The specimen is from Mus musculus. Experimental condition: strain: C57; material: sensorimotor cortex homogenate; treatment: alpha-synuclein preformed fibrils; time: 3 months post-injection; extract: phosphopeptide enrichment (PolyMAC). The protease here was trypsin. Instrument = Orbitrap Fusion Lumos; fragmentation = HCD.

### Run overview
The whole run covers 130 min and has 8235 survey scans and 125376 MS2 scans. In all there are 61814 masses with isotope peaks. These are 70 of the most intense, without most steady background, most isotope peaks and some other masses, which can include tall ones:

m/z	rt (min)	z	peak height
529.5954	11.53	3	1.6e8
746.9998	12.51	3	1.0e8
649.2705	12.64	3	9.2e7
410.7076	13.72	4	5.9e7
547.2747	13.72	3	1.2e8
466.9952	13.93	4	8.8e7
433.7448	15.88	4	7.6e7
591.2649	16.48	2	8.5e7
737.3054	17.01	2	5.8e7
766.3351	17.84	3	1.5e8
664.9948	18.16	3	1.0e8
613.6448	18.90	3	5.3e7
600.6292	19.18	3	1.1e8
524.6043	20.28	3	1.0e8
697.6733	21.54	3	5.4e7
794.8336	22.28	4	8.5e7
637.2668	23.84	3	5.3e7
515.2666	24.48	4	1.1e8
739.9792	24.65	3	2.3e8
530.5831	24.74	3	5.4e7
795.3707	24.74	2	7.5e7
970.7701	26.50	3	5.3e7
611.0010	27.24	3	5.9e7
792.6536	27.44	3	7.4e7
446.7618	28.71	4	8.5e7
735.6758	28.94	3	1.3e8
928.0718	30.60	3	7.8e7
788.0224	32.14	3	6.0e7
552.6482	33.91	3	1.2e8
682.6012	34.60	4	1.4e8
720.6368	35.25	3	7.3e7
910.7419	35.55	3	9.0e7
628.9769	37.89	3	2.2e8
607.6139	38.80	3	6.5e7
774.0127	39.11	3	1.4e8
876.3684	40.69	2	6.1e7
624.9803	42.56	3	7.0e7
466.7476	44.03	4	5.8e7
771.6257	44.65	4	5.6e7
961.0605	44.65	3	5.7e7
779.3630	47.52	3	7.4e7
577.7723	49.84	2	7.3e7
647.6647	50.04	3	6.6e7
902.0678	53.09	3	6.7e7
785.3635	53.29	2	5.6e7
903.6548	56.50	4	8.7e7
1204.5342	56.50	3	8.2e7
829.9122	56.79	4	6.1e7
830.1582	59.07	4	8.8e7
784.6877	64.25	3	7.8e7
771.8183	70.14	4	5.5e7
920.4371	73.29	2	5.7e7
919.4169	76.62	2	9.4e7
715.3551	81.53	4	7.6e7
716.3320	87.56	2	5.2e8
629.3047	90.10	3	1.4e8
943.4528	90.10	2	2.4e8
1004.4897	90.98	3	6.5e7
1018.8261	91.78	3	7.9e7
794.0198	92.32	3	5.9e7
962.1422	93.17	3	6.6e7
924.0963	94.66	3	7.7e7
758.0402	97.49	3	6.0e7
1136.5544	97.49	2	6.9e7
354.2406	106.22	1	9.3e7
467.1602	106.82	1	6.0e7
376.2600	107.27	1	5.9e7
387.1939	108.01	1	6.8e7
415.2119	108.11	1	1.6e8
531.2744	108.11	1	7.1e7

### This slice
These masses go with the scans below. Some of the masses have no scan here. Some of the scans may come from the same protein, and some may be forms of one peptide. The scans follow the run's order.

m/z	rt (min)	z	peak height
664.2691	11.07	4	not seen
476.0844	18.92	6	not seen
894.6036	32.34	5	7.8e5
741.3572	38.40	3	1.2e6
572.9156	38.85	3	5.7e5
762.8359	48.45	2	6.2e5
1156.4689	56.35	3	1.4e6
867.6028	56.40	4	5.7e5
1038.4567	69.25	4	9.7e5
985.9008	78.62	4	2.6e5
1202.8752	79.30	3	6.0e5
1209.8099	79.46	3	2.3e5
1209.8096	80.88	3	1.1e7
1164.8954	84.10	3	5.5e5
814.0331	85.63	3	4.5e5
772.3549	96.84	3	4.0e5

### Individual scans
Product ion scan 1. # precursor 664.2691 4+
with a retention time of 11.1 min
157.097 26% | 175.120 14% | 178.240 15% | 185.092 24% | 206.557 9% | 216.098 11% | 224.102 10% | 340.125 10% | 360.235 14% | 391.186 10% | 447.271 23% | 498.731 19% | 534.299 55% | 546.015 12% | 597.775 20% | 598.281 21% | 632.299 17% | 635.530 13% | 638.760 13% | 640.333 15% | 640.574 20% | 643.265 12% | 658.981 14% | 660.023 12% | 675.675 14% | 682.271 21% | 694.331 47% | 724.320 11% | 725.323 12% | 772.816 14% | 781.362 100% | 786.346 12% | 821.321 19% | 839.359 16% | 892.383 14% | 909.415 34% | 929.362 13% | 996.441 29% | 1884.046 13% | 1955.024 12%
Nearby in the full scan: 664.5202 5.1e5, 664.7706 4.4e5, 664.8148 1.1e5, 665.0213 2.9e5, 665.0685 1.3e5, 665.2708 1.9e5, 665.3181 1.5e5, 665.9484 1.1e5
Assigned peaks:
a2	157.097
y1	175.120
b2	185.092
int. SQ	216.098
int. SDH	340.125
y3	360.235
y7 2+	391.186
y4	447.271
y9 2+	498.731
y5	534.299
y11 2+	597.775
y11 2+ iso1	598.281
y12-H3PO4 2+	632.299
b12-NH3 2+	638.760
precursor-NH3 4+	660.023
y6	694.331
b7	724.320
y7	781.362
y8-NH3	892.383
y8	909.415
y9	996.441
Possible identities:
- SPTSDHVNGHC(cam)TS(ph)PTSQSC(cam)SSGKR [85%]
From: Syntaxin-binding protein 5-like (Stxbp5l, Q5DQR4)

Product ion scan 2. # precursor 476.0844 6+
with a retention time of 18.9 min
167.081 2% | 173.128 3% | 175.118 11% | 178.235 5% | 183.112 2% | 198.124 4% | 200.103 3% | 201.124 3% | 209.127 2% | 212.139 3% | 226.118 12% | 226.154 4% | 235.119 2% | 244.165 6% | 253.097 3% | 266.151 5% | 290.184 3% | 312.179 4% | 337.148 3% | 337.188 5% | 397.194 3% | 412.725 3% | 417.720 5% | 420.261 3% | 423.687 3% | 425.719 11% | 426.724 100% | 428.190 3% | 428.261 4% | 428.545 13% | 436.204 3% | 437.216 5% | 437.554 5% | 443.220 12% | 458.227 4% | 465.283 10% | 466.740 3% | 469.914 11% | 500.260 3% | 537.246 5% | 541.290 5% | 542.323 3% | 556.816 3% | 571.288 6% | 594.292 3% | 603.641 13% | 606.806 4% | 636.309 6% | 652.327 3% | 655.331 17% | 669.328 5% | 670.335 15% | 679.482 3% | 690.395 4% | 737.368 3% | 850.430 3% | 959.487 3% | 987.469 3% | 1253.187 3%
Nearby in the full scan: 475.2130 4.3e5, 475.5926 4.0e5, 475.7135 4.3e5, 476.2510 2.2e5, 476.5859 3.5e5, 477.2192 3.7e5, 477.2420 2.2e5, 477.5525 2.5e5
Assigned peaks:
y1	175.118
b2-NH3	209.127
b2	226.154
int. PPA	266.151
y2	312.179
b7-NH3 2+	337.188
y7 2+	425.719
b5	465.283
int. PPAPH	500.260
y15 3+	571.288
y16 3+	603.641
y10 2+	606.806
y11 2+	655.331
b7	690.395
y7	850.430
Possible identities:
- KPPAAPQQPQPPAPHPPQHPQNQAHR [90%]
From: Cytoskeleton-associated protein 4 (Ckap4, Q8BMK4)

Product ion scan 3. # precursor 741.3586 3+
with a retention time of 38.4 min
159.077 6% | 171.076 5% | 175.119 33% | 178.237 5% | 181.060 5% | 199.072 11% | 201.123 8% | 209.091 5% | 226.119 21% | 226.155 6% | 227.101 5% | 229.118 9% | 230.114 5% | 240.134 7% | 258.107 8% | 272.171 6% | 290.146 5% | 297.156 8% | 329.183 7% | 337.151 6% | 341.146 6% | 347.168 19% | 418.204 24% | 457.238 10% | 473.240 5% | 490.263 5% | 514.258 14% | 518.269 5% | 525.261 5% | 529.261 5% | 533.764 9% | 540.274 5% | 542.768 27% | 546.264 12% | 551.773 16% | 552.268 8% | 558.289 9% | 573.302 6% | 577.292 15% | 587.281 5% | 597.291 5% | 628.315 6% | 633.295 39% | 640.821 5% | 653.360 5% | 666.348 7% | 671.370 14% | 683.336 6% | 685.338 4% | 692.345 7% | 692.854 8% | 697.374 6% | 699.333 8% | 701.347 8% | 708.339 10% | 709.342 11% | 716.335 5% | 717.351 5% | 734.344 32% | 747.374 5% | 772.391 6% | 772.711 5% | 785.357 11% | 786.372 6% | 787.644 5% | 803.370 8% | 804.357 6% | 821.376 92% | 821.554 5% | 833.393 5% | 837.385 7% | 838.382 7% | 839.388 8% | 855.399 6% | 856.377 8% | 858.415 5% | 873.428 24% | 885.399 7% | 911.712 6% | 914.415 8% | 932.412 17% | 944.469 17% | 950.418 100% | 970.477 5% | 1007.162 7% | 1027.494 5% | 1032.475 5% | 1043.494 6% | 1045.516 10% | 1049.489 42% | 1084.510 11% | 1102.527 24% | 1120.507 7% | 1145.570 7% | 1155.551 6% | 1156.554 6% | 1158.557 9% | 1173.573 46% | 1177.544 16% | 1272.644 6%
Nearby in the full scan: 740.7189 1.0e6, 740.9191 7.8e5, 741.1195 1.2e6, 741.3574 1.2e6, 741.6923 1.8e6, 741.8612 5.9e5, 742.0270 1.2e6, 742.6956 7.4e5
Assigned peaks:
int. TG	159.077
y1	175.119
int. LS	201.123
int. VE	229.118
int. GAT	230.114
int. AEG	258.107
y2	290.146
b3	329.183
y3	347.168
y4	418.204
b5	457.238
b11-H2O 2+	514.258
b6-H2O	540.274
b12-H2O 2+	542.768
y5	546.264
b12 2+	551.773
b6	558.289
b14-NH3 2+	628.315
y6	633.295
b7-H2O	653.360
b7	671.370
b15-H2O 2+	692.345
b15 2+	701.347
y7-H2O	716.335
y7	734.344
y8-H2O	803.370
y8	821.376
b9	873.428
y9-H2O	932.412
b10	944.469
y9	950.418
b11	1045.516
y10	1049.489
b13-NH3	1156.554
b13	1173.573
y12	1177.544
b14	1272.644
Possible identities:
- KAEGATLSN(deam)ATGAVESTSQAGDR [98%]
From: Protein kinase C and casein kinase substrate in neurons protein 1 (Pacsin1, Q61644)

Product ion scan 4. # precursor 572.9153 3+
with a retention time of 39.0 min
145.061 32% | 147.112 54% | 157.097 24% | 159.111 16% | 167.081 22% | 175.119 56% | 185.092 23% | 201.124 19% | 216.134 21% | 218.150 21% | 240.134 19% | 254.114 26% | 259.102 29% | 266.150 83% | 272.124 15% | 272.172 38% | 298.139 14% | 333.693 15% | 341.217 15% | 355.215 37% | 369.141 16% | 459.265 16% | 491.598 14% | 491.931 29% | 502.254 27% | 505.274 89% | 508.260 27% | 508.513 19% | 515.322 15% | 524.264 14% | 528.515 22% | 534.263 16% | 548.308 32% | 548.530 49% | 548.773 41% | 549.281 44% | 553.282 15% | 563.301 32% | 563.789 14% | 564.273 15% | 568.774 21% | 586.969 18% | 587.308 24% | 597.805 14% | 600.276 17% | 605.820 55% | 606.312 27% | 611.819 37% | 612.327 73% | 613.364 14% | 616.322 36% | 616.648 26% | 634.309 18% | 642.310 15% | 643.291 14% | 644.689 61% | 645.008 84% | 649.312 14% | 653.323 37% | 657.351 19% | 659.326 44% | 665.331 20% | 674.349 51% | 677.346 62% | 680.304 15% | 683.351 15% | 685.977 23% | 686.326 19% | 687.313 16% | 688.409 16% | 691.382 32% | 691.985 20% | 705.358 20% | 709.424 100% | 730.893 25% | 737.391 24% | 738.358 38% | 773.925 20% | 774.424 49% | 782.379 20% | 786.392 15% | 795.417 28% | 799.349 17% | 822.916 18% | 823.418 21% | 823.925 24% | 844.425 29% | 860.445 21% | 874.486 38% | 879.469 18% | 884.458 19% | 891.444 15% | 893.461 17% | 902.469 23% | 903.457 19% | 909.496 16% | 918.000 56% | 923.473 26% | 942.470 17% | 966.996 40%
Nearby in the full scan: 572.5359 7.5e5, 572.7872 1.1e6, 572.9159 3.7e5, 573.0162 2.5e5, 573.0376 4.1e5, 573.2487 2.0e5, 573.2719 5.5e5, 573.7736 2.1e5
Assigned peaks:
y1	175.119
y5	505.274
y6-NH3	587.308
y7-NH3	674.349
y7	691.382
b8-H3PO4	799.349
y9	891.444
Possible identities:
- T(ph)LSGEEEAESVGVSSR [45%]
- TLS(ph)GEEEAESVGVSSR [40%]
Localization is not certain.
From: BLOC-1-related complex subunit 6 (Borcs6, Q9D6W8)

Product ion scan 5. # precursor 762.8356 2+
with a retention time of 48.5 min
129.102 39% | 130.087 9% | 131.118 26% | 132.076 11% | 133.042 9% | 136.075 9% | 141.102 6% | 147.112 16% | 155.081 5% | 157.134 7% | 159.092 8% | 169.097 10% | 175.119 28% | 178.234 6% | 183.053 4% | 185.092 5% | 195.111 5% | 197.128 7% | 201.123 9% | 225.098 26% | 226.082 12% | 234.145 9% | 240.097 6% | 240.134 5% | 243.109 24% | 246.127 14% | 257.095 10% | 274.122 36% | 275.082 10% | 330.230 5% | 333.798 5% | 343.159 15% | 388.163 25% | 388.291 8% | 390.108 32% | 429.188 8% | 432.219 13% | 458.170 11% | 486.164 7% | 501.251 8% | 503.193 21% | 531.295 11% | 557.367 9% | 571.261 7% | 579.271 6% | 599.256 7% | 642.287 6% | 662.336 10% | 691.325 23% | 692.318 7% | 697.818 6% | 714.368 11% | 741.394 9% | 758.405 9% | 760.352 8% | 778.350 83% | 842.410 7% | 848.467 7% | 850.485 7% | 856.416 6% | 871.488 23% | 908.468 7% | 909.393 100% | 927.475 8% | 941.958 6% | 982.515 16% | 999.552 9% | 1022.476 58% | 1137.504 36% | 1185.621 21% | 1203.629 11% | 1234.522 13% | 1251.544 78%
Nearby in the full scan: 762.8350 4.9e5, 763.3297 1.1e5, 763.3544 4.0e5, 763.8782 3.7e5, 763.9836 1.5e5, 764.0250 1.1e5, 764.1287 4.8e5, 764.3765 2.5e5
Assigned peaks:
C(cam) immonium	133.042
y1	175.119
a2	246.127
b2	274.122
int. C(cam)N	275.082
int. NDL	343.159
b3	388.163
int. C(cam)ND	390.108
y3	432.219
b4-NH3	486.164
b4	503.193
y4	531.295
b5-NH3	599.256
y5	691.325
y6	778.350
y7	909.393
y8	1022.476
y9	1137.504
y10-NH3	1234.522
y10	1251.544
Possible identities:
- LC(cam)NDLMSC(cam)VQER [99%]
From: Protein kinase C and casein kinase substrate in neurons protein 1 (Pacsin1, Q61644)

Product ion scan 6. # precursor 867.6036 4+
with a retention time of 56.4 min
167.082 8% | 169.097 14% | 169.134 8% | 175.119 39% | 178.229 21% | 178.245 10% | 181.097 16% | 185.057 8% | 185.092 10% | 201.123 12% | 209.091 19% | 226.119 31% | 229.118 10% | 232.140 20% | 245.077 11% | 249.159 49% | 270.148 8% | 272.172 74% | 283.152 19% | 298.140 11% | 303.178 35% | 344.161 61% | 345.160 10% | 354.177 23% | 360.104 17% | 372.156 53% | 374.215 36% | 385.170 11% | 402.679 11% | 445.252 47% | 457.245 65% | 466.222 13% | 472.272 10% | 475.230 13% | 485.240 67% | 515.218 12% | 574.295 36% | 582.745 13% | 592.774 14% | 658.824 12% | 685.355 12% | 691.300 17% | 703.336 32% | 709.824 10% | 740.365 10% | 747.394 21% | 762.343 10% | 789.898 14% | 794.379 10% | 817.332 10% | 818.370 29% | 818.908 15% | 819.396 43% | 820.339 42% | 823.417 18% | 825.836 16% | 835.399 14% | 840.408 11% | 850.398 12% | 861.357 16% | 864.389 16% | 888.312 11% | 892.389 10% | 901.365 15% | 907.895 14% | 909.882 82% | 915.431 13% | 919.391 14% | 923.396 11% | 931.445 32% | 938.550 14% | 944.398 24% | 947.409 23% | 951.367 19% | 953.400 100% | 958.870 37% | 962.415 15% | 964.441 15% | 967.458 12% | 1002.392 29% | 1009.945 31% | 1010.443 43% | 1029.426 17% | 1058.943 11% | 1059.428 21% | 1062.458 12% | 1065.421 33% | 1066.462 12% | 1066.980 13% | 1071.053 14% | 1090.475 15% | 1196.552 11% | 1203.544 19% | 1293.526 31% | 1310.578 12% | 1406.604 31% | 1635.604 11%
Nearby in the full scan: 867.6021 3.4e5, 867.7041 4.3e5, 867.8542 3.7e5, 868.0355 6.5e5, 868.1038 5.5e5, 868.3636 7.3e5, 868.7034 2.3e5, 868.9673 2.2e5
Assigned peaks:
y1	175.119
y2	232.140
b3-H3PO4	283.152
y3	303.178
int. MNV	345.160
int. PQQ	354.177
int. DDE	360.104
y4	374.215
y5	445.252
y6	574.295
b11 2+	582.745
b7	691.300
y7	703.336
y8	818.370
b8	820.339
y9	947.409
b9	951.367
b10	1065.421
b12	1293.526
b13	1406.604
Possible identities:
- RGS(ph)PGGVEMNVELPQQEGDDDDDEDEEAAAGR [99%]
From: BLOC-1-related complex subunit 6 (Borcs6, Q9D6W8)

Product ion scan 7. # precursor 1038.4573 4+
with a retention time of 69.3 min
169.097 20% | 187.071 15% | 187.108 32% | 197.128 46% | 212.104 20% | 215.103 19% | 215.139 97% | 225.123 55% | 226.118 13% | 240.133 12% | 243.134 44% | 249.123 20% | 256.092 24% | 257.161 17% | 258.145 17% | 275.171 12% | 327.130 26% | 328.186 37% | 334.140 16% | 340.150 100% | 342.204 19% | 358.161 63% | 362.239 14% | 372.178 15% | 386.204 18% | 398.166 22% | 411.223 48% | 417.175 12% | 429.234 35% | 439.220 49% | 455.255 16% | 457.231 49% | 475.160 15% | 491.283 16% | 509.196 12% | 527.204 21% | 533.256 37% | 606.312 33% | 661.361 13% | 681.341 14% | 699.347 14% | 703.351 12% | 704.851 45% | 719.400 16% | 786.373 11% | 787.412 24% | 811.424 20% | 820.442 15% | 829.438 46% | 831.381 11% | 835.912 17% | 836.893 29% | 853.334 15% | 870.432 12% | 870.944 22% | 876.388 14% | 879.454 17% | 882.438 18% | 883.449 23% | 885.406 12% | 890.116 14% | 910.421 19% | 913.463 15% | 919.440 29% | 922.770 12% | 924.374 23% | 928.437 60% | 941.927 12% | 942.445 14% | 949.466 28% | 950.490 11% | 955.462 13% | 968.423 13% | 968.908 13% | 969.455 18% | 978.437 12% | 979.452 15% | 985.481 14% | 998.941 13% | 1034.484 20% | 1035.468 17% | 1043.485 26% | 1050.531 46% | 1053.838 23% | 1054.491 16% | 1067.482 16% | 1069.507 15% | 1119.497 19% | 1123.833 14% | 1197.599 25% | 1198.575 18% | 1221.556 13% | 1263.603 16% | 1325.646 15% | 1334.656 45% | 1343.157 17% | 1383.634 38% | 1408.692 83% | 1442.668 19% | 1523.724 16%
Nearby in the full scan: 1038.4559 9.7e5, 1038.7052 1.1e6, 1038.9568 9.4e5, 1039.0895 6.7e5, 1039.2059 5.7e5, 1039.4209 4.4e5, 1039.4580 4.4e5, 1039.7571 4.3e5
Assigned peaks: no assignments
Possible identities: no peptide assigned

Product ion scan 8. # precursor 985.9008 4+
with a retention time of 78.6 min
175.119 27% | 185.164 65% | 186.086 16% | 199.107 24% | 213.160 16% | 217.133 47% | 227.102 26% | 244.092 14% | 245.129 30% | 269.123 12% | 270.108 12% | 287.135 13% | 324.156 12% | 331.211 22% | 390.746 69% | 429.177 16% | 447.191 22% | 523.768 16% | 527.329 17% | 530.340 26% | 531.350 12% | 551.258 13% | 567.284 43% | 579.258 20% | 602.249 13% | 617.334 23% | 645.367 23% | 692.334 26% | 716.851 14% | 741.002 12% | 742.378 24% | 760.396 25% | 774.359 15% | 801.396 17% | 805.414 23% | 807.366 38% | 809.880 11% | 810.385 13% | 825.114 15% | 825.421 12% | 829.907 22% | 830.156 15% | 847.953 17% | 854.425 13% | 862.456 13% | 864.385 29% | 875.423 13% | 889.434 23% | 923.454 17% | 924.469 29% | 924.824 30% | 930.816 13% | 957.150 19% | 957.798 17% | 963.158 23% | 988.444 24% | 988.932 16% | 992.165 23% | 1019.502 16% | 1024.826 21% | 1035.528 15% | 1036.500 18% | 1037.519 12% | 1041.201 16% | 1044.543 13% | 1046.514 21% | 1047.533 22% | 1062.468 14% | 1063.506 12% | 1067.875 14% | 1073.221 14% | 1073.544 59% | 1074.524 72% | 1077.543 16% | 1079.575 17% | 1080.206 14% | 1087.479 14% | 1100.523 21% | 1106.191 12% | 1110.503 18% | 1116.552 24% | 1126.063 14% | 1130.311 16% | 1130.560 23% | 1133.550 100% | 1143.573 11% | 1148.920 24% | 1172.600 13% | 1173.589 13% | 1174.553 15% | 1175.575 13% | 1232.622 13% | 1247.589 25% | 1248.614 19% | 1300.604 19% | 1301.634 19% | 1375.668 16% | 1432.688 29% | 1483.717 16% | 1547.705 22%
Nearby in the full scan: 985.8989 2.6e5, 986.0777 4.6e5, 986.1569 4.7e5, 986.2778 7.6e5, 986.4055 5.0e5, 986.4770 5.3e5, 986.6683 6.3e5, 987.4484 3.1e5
Assigned peaks:
y1	175.119
b2	186.086
int. AN(deam)G	244.092
b3-H2O	269.123
b3-NH3	270.108
b3	287.135
y3	331.211
y5	530.340
y10 2+	567.284
y6	645.367
y14 2+	716.851
y7-H2O	742.378
y7	760.396
y15 2+	774.359
y16 2+	809.880
y16 2+ iso1	810.385
y8	889.434
y20 2+	988.444
y9	1036.500
y22 2+	1110.503
y10-NH3	1116.552
y10	1133.550
y11	1247.589
y12-H2O	1300.604
y12-NH3	1301.634
y13	1375.668
y14	1432.688
y15	1547.705
Possible identities:
- GQTY(ph)ATEWSDDESGNPFGGNEAN(deam)GGANPFEDDAKGVR [90%]
From: Protein kinase C and casein kinase substrate in neurons protein 1 (Pacsin1, Q61644)

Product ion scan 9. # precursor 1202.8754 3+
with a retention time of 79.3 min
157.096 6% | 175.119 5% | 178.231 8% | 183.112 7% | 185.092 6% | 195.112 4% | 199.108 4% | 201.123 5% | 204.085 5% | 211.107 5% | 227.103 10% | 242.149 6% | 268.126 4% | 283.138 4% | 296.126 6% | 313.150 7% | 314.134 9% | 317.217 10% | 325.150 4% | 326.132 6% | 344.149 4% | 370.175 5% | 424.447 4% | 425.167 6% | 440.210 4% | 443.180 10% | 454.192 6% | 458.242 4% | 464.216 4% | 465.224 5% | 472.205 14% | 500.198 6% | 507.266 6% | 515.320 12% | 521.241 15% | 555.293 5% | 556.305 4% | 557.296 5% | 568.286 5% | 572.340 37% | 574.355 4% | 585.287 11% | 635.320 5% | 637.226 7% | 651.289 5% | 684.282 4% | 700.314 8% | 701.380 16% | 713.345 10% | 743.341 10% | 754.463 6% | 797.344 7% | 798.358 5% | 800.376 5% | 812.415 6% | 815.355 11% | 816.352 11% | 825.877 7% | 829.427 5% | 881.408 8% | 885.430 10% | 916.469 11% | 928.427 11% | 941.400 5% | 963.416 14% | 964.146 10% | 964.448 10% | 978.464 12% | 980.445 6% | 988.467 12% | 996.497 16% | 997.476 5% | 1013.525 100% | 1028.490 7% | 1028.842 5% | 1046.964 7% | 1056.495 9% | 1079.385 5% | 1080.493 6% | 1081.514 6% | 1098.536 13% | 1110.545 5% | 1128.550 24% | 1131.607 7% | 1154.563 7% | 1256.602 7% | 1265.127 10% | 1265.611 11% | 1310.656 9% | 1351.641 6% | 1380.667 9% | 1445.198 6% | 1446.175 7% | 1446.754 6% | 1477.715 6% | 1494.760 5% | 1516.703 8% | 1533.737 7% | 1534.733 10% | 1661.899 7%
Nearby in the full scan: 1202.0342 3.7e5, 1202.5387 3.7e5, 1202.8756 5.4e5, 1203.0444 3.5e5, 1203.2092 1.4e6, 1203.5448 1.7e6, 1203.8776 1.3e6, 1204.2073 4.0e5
Assigned peaks:
a2	201.123
b2-H2O	211.107
int. PES-H2O	296.126
int. PSQ	313.150
int. PES	314.134
y3	317.217
b3-H2O	326.132
b3	344.149
int. PSTGE	472.205
int. PESEG	500.198
y10 2+	507.266
y5	515.320
y6	572.340
int. PSTGEL	585.287
y7	701.380
y8-NH3	812.415
y9	916.469
b9	928.427
y10-NH3	996.497
y20-H3PO4 2+	997.476
y10	1013.525
a10	1028.490
b10	1056.495
y11-H2O	1110.545
y11	1128.550
b12	1256.602
y13-H3PO4	1310.656
y15-H3PO4	1494.760
y30-H3PO4 2+	1534.733
Possible identities:
- EVDPSTGELQSLQMPESEGPSS(ph)LDPSQEGPTGLK [75%]
- EVDPSTGELQSLQMPESEGPS(ph)SLDPSQEGPTGLK [15%]
- EVDPSTGELQSLQMPES(ph)EGPSSLDPSQEGPTGLK [10%]
Localization is not certain.
From: Sequestosome-1 (Sqstm1, Q64337)

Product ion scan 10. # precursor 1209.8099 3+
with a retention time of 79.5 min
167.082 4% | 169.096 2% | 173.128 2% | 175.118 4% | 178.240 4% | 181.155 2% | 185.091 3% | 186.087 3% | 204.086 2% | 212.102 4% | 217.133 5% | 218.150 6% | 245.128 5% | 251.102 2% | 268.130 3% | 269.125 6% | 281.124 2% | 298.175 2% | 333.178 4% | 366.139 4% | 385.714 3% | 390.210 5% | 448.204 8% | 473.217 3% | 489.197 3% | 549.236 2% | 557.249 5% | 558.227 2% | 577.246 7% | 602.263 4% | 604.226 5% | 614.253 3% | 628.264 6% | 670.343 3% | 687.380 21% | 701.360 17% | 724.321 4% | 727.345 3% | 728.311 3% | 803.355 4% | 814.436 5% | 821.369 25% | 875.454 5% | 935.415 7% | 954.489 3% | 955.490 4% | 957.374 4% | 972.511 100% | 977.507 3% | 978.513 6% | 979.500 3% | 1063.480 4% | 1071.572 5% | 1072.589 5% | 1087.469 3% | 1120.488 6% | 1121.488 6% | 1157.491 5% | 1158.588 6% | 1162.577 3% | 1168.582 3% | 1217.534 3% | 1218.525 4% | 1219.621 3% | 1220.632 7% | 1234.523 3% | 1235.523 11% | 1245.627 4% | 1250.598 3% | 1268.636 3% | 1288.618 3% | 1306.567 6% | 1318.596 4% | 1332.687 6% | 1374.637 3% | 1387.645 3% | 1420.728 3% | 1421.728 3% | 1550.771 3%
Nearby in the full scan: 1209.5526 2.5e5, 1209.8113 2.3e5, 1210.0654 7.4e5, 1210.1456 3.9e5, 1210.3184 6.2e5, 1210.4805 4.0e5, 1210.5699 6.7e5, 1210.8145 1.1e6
Assigned peaks:
b2	186.087
y2	218.150
b3-H2O	269.125
y3	333.178
y4	448.204
y5	577.246
y6	724.321
y16 2+	803.355
y7	821.369
y8	935.415
y10	1063.480
y11	1120.488
y11 iso1	1121.488
y12	1234.523
Possible identities:
- GQTY(ph)ATEWSDDESGNPFGGNEANGGANPFEDDAK [25%]
- GQTYAT(ph)EWSDDESGNPFGGNEANGGANPFEDDAK [20%]
- GQTYATEWS(ph)DDESGNPFGGNEANGGANPFEDDAK [20%]
- GQT(ph)YATEWSDDESGNPFGGNEANGGANPFEDDAK [15%]
Localization is not certain.
From: Protein kinase C and casein kinase substrate in neurons protein 1 (Pacsin1, Q61644), if the peptide is right

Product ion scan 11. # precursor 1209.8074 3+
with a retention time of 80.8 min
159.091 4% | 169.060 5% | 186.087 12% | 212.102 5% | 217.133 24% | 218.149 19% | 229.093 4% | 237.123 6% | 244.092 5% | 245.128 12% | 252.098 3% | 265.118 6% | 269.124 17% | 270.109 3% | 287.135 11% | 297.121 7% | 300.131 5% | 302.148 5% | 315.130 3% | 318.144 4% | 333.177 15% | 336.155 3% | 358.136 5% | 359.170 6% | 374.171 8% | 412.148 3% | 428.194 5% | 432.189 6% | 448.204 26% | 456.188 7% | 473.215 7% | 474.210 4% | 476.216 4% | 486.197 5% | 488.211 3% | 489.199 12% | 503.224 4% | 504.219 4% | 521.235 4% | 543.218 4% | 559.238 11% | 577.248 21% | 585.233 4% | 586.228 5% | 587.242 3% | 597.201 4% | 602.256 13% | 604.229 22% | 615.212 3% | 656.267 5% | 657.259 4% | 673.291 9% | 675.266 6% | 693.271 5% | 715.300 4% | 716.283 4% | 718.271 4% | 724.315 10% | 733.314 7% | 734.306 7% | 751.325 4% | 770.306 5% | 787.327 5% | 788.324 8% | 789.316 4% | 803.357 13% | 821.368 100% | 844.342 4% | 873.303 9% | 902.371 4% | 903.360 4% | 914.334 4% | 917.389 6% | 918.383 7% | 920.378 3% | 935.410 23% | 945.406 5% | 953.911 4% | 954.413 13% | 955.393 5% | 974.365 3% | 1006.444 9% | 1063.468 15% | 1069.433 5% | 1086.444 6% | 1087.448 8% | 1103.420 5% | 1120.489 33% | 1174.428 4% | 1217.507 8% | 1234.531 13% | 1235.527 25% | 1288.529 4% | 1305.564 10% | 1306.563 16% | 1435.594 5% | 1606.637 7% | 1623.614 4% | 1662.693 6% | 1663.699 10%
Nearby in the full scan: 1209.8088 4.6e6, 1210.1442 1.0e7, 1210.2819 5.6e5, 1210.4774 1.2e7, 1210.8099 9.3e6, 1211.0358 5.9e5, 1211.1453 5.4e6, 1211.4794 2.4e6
Against scan 8, this peptide measures about 313.17 Da lighter. Recurring here: that scan's b2 and b3. Shifted by that mass, divided by the ion's charge: that scan's y15 to 1234.531 (y12 here), y22 2+ to 953.911 (y19 2+ here).
Assigned peaks:
W immonium	159.091
b2-NH3	169.060
b2	186.087
int. NP	212.102
int. PF-CO	217.133
y2	218.149
int. GGN	229.093
int. TY-CO	237.123
int. NE	244.092
int. PF	245.128
int. TY	265.118
b3-H2O	269.124
b3-NH3	270.109
b3	287.135
int. NEA-H2O	297.121
int. ANGG	300.131
int. PFG	302.148
int. NEA	315.130
int. TYA-H2O	318.144
y3	333.177
int. TYA	336.155
int. GGNE	358.136
int. NPF	359.170
int. PFE	374.171
b4-H2O	432.189
y4	448.204
int. PFGGN	473.215
int. ATEW	488.211
int. PFED	489.199
b5-H2O	503.224
b5	521.235
y5-H2O	559.238
y5	577.248
int. PFGGNE	602.256
int. PFEDD	604.229
int. PFEDDA	675.266
y6	724.315
b7-H2O	733.314
b7-NH3	734.306
b7	751.325
y7	821.368
y8-NH3	918.383
b8-NH3	920.378
y8	935.410
y19-NH3 2+	945.406
y19 2+	953.911
y9	1006.444
y10	1063.468
y11	1120.489
y12-NH3	1217.507
y12	1234.531
y13	1305.564
b15-H3PO4	1623.614
y17	1662.693
y17 iso1	1663.699
Possible identities:
- GQTYATEWS(ph)DDESGNPFGGNEANGGANPFEDDAK [55%]
- GQTYATEWSDDES(ph)GNPFGGNEANGGANPFEDDAK [40%]
Localization is not certain.
From: Protein kinase C and casein kinase substrate in neurons protein 1 (Pacsin1, Q61644)

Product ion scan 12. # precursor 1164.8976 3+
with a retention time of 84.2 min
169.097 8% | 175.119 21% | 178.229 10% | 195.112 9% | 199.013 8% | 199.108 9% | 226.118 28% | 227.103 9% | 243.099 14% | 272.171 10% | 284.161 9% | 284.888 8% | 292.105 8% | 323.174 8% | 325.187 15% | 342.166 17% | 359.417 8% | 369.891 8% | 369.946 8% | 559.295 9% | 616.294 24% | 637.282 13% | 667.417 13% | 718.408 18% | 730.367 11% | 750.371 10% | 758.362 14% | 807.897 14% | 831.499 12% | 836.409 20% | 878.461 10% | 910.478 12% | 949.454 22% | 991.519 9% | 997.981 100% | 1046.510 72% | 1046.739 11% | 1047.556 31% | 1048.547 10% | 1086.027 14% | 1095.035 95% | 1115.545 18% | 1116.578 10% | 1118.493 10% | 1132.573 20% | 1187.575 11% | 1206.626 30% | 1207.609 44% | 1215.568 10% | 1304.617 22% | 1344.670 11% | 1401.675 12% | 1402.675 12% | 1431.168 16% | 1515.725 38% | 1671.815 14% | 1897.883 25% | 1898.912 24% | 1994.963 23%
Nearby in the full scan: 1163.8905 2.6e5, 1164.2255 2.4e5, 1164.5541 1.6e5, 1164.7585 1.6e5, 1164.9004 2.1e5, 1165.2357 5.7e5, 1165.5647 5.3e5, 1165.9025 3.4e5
Assigned peaks:
int. AP	169.097
y1	175.119
int. PP	195.112
int. PE-CO	199.108
int. GAP	226.118
int. PE	227.103
b2	243.099
int. GAPP	323.174
b3	342.166
b6-H3PO4	637.282
y6	718.408
b7-H3PO4	750.371
y14 2+	758.362
y15 2+	807.897
y7	831.499
y16 2+	836.409
b8-H3PO4	878.461
y18 2+	949.454
y19 2+	997.981
b21 2+	1046.510
y9	1047.556
y21-H2O 2+	1086.027
y21 2+	1095.035
b12-H3PO4	1206.626
y10	1207.609
b11-H2O	1215.568
b12	1304.617
y11	1344.670
b13	1401.675
b13 iso1	1402.675
y14	1515.725
y16	1671.815
y18	1897.883
y19	1994.963
Possible identities:
- (ac)-AEVES(ph)PLKLSGAPPPPEGVGGGHC(cam)SEISTELIR [98%]
From: Conserved oligomeric Golgi complex subunit 4 (Cog4, Q8R1U1)

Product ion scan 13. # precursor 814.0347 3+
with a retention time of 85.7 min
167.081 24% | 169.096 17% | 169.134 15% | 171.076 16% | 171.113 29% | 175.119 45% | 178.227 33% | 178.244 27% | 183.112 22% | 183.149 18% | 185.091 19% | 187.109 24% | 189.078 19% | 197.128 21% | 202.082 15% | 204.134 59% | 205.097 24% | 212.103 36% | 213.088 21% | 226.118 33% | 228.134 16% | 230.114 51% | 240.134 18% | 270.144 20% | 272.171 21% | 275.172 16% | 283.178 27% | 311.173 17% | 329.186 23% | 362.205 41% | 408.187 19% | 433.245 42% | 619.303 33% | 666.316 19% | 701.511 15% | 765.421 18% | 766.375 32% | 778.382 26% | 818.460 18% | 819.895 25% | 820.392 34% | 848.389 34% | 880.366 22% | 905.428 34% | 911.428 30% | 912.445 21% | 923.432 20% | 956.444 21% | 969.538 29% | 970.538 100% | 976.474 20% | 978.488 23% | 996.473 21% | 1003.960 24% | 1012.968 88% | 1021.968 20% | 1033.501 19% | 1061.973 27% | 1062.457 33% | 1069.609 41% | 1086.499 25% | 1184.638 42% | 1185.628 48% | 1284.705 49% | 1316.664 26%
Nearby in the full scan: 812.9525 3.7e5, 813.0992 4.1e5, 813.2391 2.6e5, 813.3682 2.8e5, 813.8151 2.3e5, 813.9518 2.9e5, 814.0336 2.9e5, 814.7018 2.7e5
Assigned peaks:
b2	171.113
y2-NH3	187.109
int. GGS	202.082
y2	204.134
int. ASA-H2O	212.103
int. ASA	230.114
y3	275.172
y4	362.205
y5	433.245
y7	619.303
y8	766.375
y14 2+	778.382
y15-H3PO4 2+	819.895
y15-H3PO4 2+ iso1	820.392
y17-H3PO4 2+	912.445
y20-H3PO4 2+	1012.968
y20 2+	1061.973
y21-H3PO4 2+	1086.499
Possible identities:
- GLFGGSGQT(ph)FDREELFGEASAGK [90%]
- GLFGGS(ph)GQTFDREELFGEASAGK [10%]
Localization is not certain.
From: Syntaxin-binding protein 5-like (Stxbp5l, Q5DQR4)

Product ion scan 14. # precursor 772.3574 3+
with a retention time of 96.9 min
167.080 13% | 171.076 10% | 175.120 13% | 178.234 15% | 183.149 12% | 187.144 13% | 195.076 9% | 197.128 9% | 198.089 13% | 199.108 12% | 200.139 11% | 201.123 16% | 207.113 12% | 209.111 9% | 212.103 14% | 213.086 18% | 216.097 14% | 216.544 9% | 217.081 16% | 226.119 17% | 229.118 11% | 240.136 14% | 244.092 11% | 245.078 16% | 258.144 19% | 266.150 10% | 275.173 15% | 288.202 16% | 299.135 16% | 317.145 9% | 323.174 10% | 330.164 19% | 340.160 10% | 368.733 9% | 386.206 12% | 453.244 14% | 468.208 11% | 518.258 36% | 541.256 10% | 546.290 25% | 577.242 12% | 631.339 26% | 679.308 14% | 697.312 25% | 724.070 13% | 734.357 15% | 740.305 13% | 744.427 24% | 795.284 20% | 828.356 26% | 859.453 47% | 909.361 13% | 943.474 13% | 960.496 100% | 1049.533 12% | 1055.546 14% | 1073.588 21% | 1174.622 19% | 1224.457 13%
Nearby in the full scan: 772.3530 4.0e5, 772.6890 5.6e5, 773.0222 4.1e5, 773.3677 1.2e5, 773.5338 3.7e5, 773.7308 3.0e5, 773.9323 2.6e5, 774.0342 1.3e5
Assigned peaks:
int. SQ-H2O	198.089
int. LD-CO	201.123
int. SQ	216.097
int. TD	217.081
int. LD	229.118
int. NE	244.092
int. DE	245.078
y2-NH3	258.144
y2	275.173
int. SQT-H2O	299.135
int. SQT	317.145
int. ITD	330.164
b4-H3PO4	340.160
y3-H2O	386.206
b5-H3PO4	453.244
y4	518.258
y5	631.339
b7-H3PO4	697.312
y6	744.427
b7	795.284
b8-H3PO4	828.356
y7	859.453
y8-NH3	943.474
y8	960.496
y9	1073.588
y10	1174.622
b11-H2O	1224.457
Possible identities:
- AAQS(ph)LDEMSQTITDLLNEQK [98%]
From: RB1-inducible coiled-coil protein 1 (Rb1cc1, Q9ESK9)

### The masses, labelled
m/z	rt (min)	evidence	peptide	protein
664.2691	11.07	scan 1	SPTSDHVNGHC(cam)TS(ph)PTSQSC(cam)SSGKR	Stxbp5l
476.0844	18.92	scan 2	KPPAAPQQPQPPAPHPPQHPQNQAHR	Ckap4
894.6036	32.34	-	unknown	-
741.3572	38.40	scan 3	KAEGATLSN(deam)ATGAVESTSQAGDR	Pacsin1
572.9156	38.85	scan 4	T(ph)LSGEEEAESVGVSSR (site uncertain)	Borcs6
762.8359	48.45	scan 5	LC(cam)NDLMSC(cam)VQER	Pacsin1
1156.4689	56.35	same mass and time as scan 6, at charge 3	RGS(ph)PGGVEMNVELPQQEGDDDDDEDEEAAAGR	Borcs6
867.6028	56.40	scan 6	RGS(ph)PGGVEMNVELPQQEGDDDDDEDEEAAAGR	Borcs6
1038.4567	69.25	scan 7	unknown	-
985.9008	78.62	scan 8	GQTY(ph)ATEWSDDESGNPFGGNEAN(deam)GGANPFEDDAKGVR	Pacsin1
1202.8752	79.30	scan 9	EVDPSTGELQSLQMPESEGPSS(ph)LDPSQEGPTGLK (site uncertain)	Sqstm1
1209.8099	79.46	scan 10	GQTY(ph)ATEWSDDESGNPFGGNEANGGANPFEDDAK (only a guess)	Pacsin1, if the peptide is right
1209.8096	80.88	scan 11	GQTYATEWS(ph)DDESGNPFGGNEANGGANPFEDDAK (site uncertain)	Pacsin1
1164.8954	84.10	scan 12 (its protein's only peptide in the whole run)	(ac)-AEVES(ph)PLKLSGAPPPPEGVGGGHC(cam)SEISTELIR	Cog4 (rests on one peptide)
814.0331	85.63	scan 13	GLFGGSGQT(ph)FDREELFGEASAGK (site uncertain)	Stxbp5l
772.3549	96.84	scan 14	AAQS(ph)LDEMSQTITDLLNEQK	Rb1cc1

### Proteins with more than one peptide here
- Scans 1 and 13: 2 peptides of Syntaxin-binding protein 5-like (Stxbp5l, Q5DQR4). These scans cover residues 745-768 and 1084-1106 of its 1185 residues.
- Scans 3, 5, 8 and 11: 4 peptides of Protein kinase C and casein kinase substrate in neurons protein 1 (Pacsin1, Q61644). These scans cover residues 35-46, 319-341 and 350-386 of its 441 residues. Scan 10 may belong here too.
- Scans 4 and 6: 2 peptides of BLOC-1-related complex subunit 6 (Borcs6, Q9D6W8). These scans cover residues 41-56 and 128-159 of its 360 residues.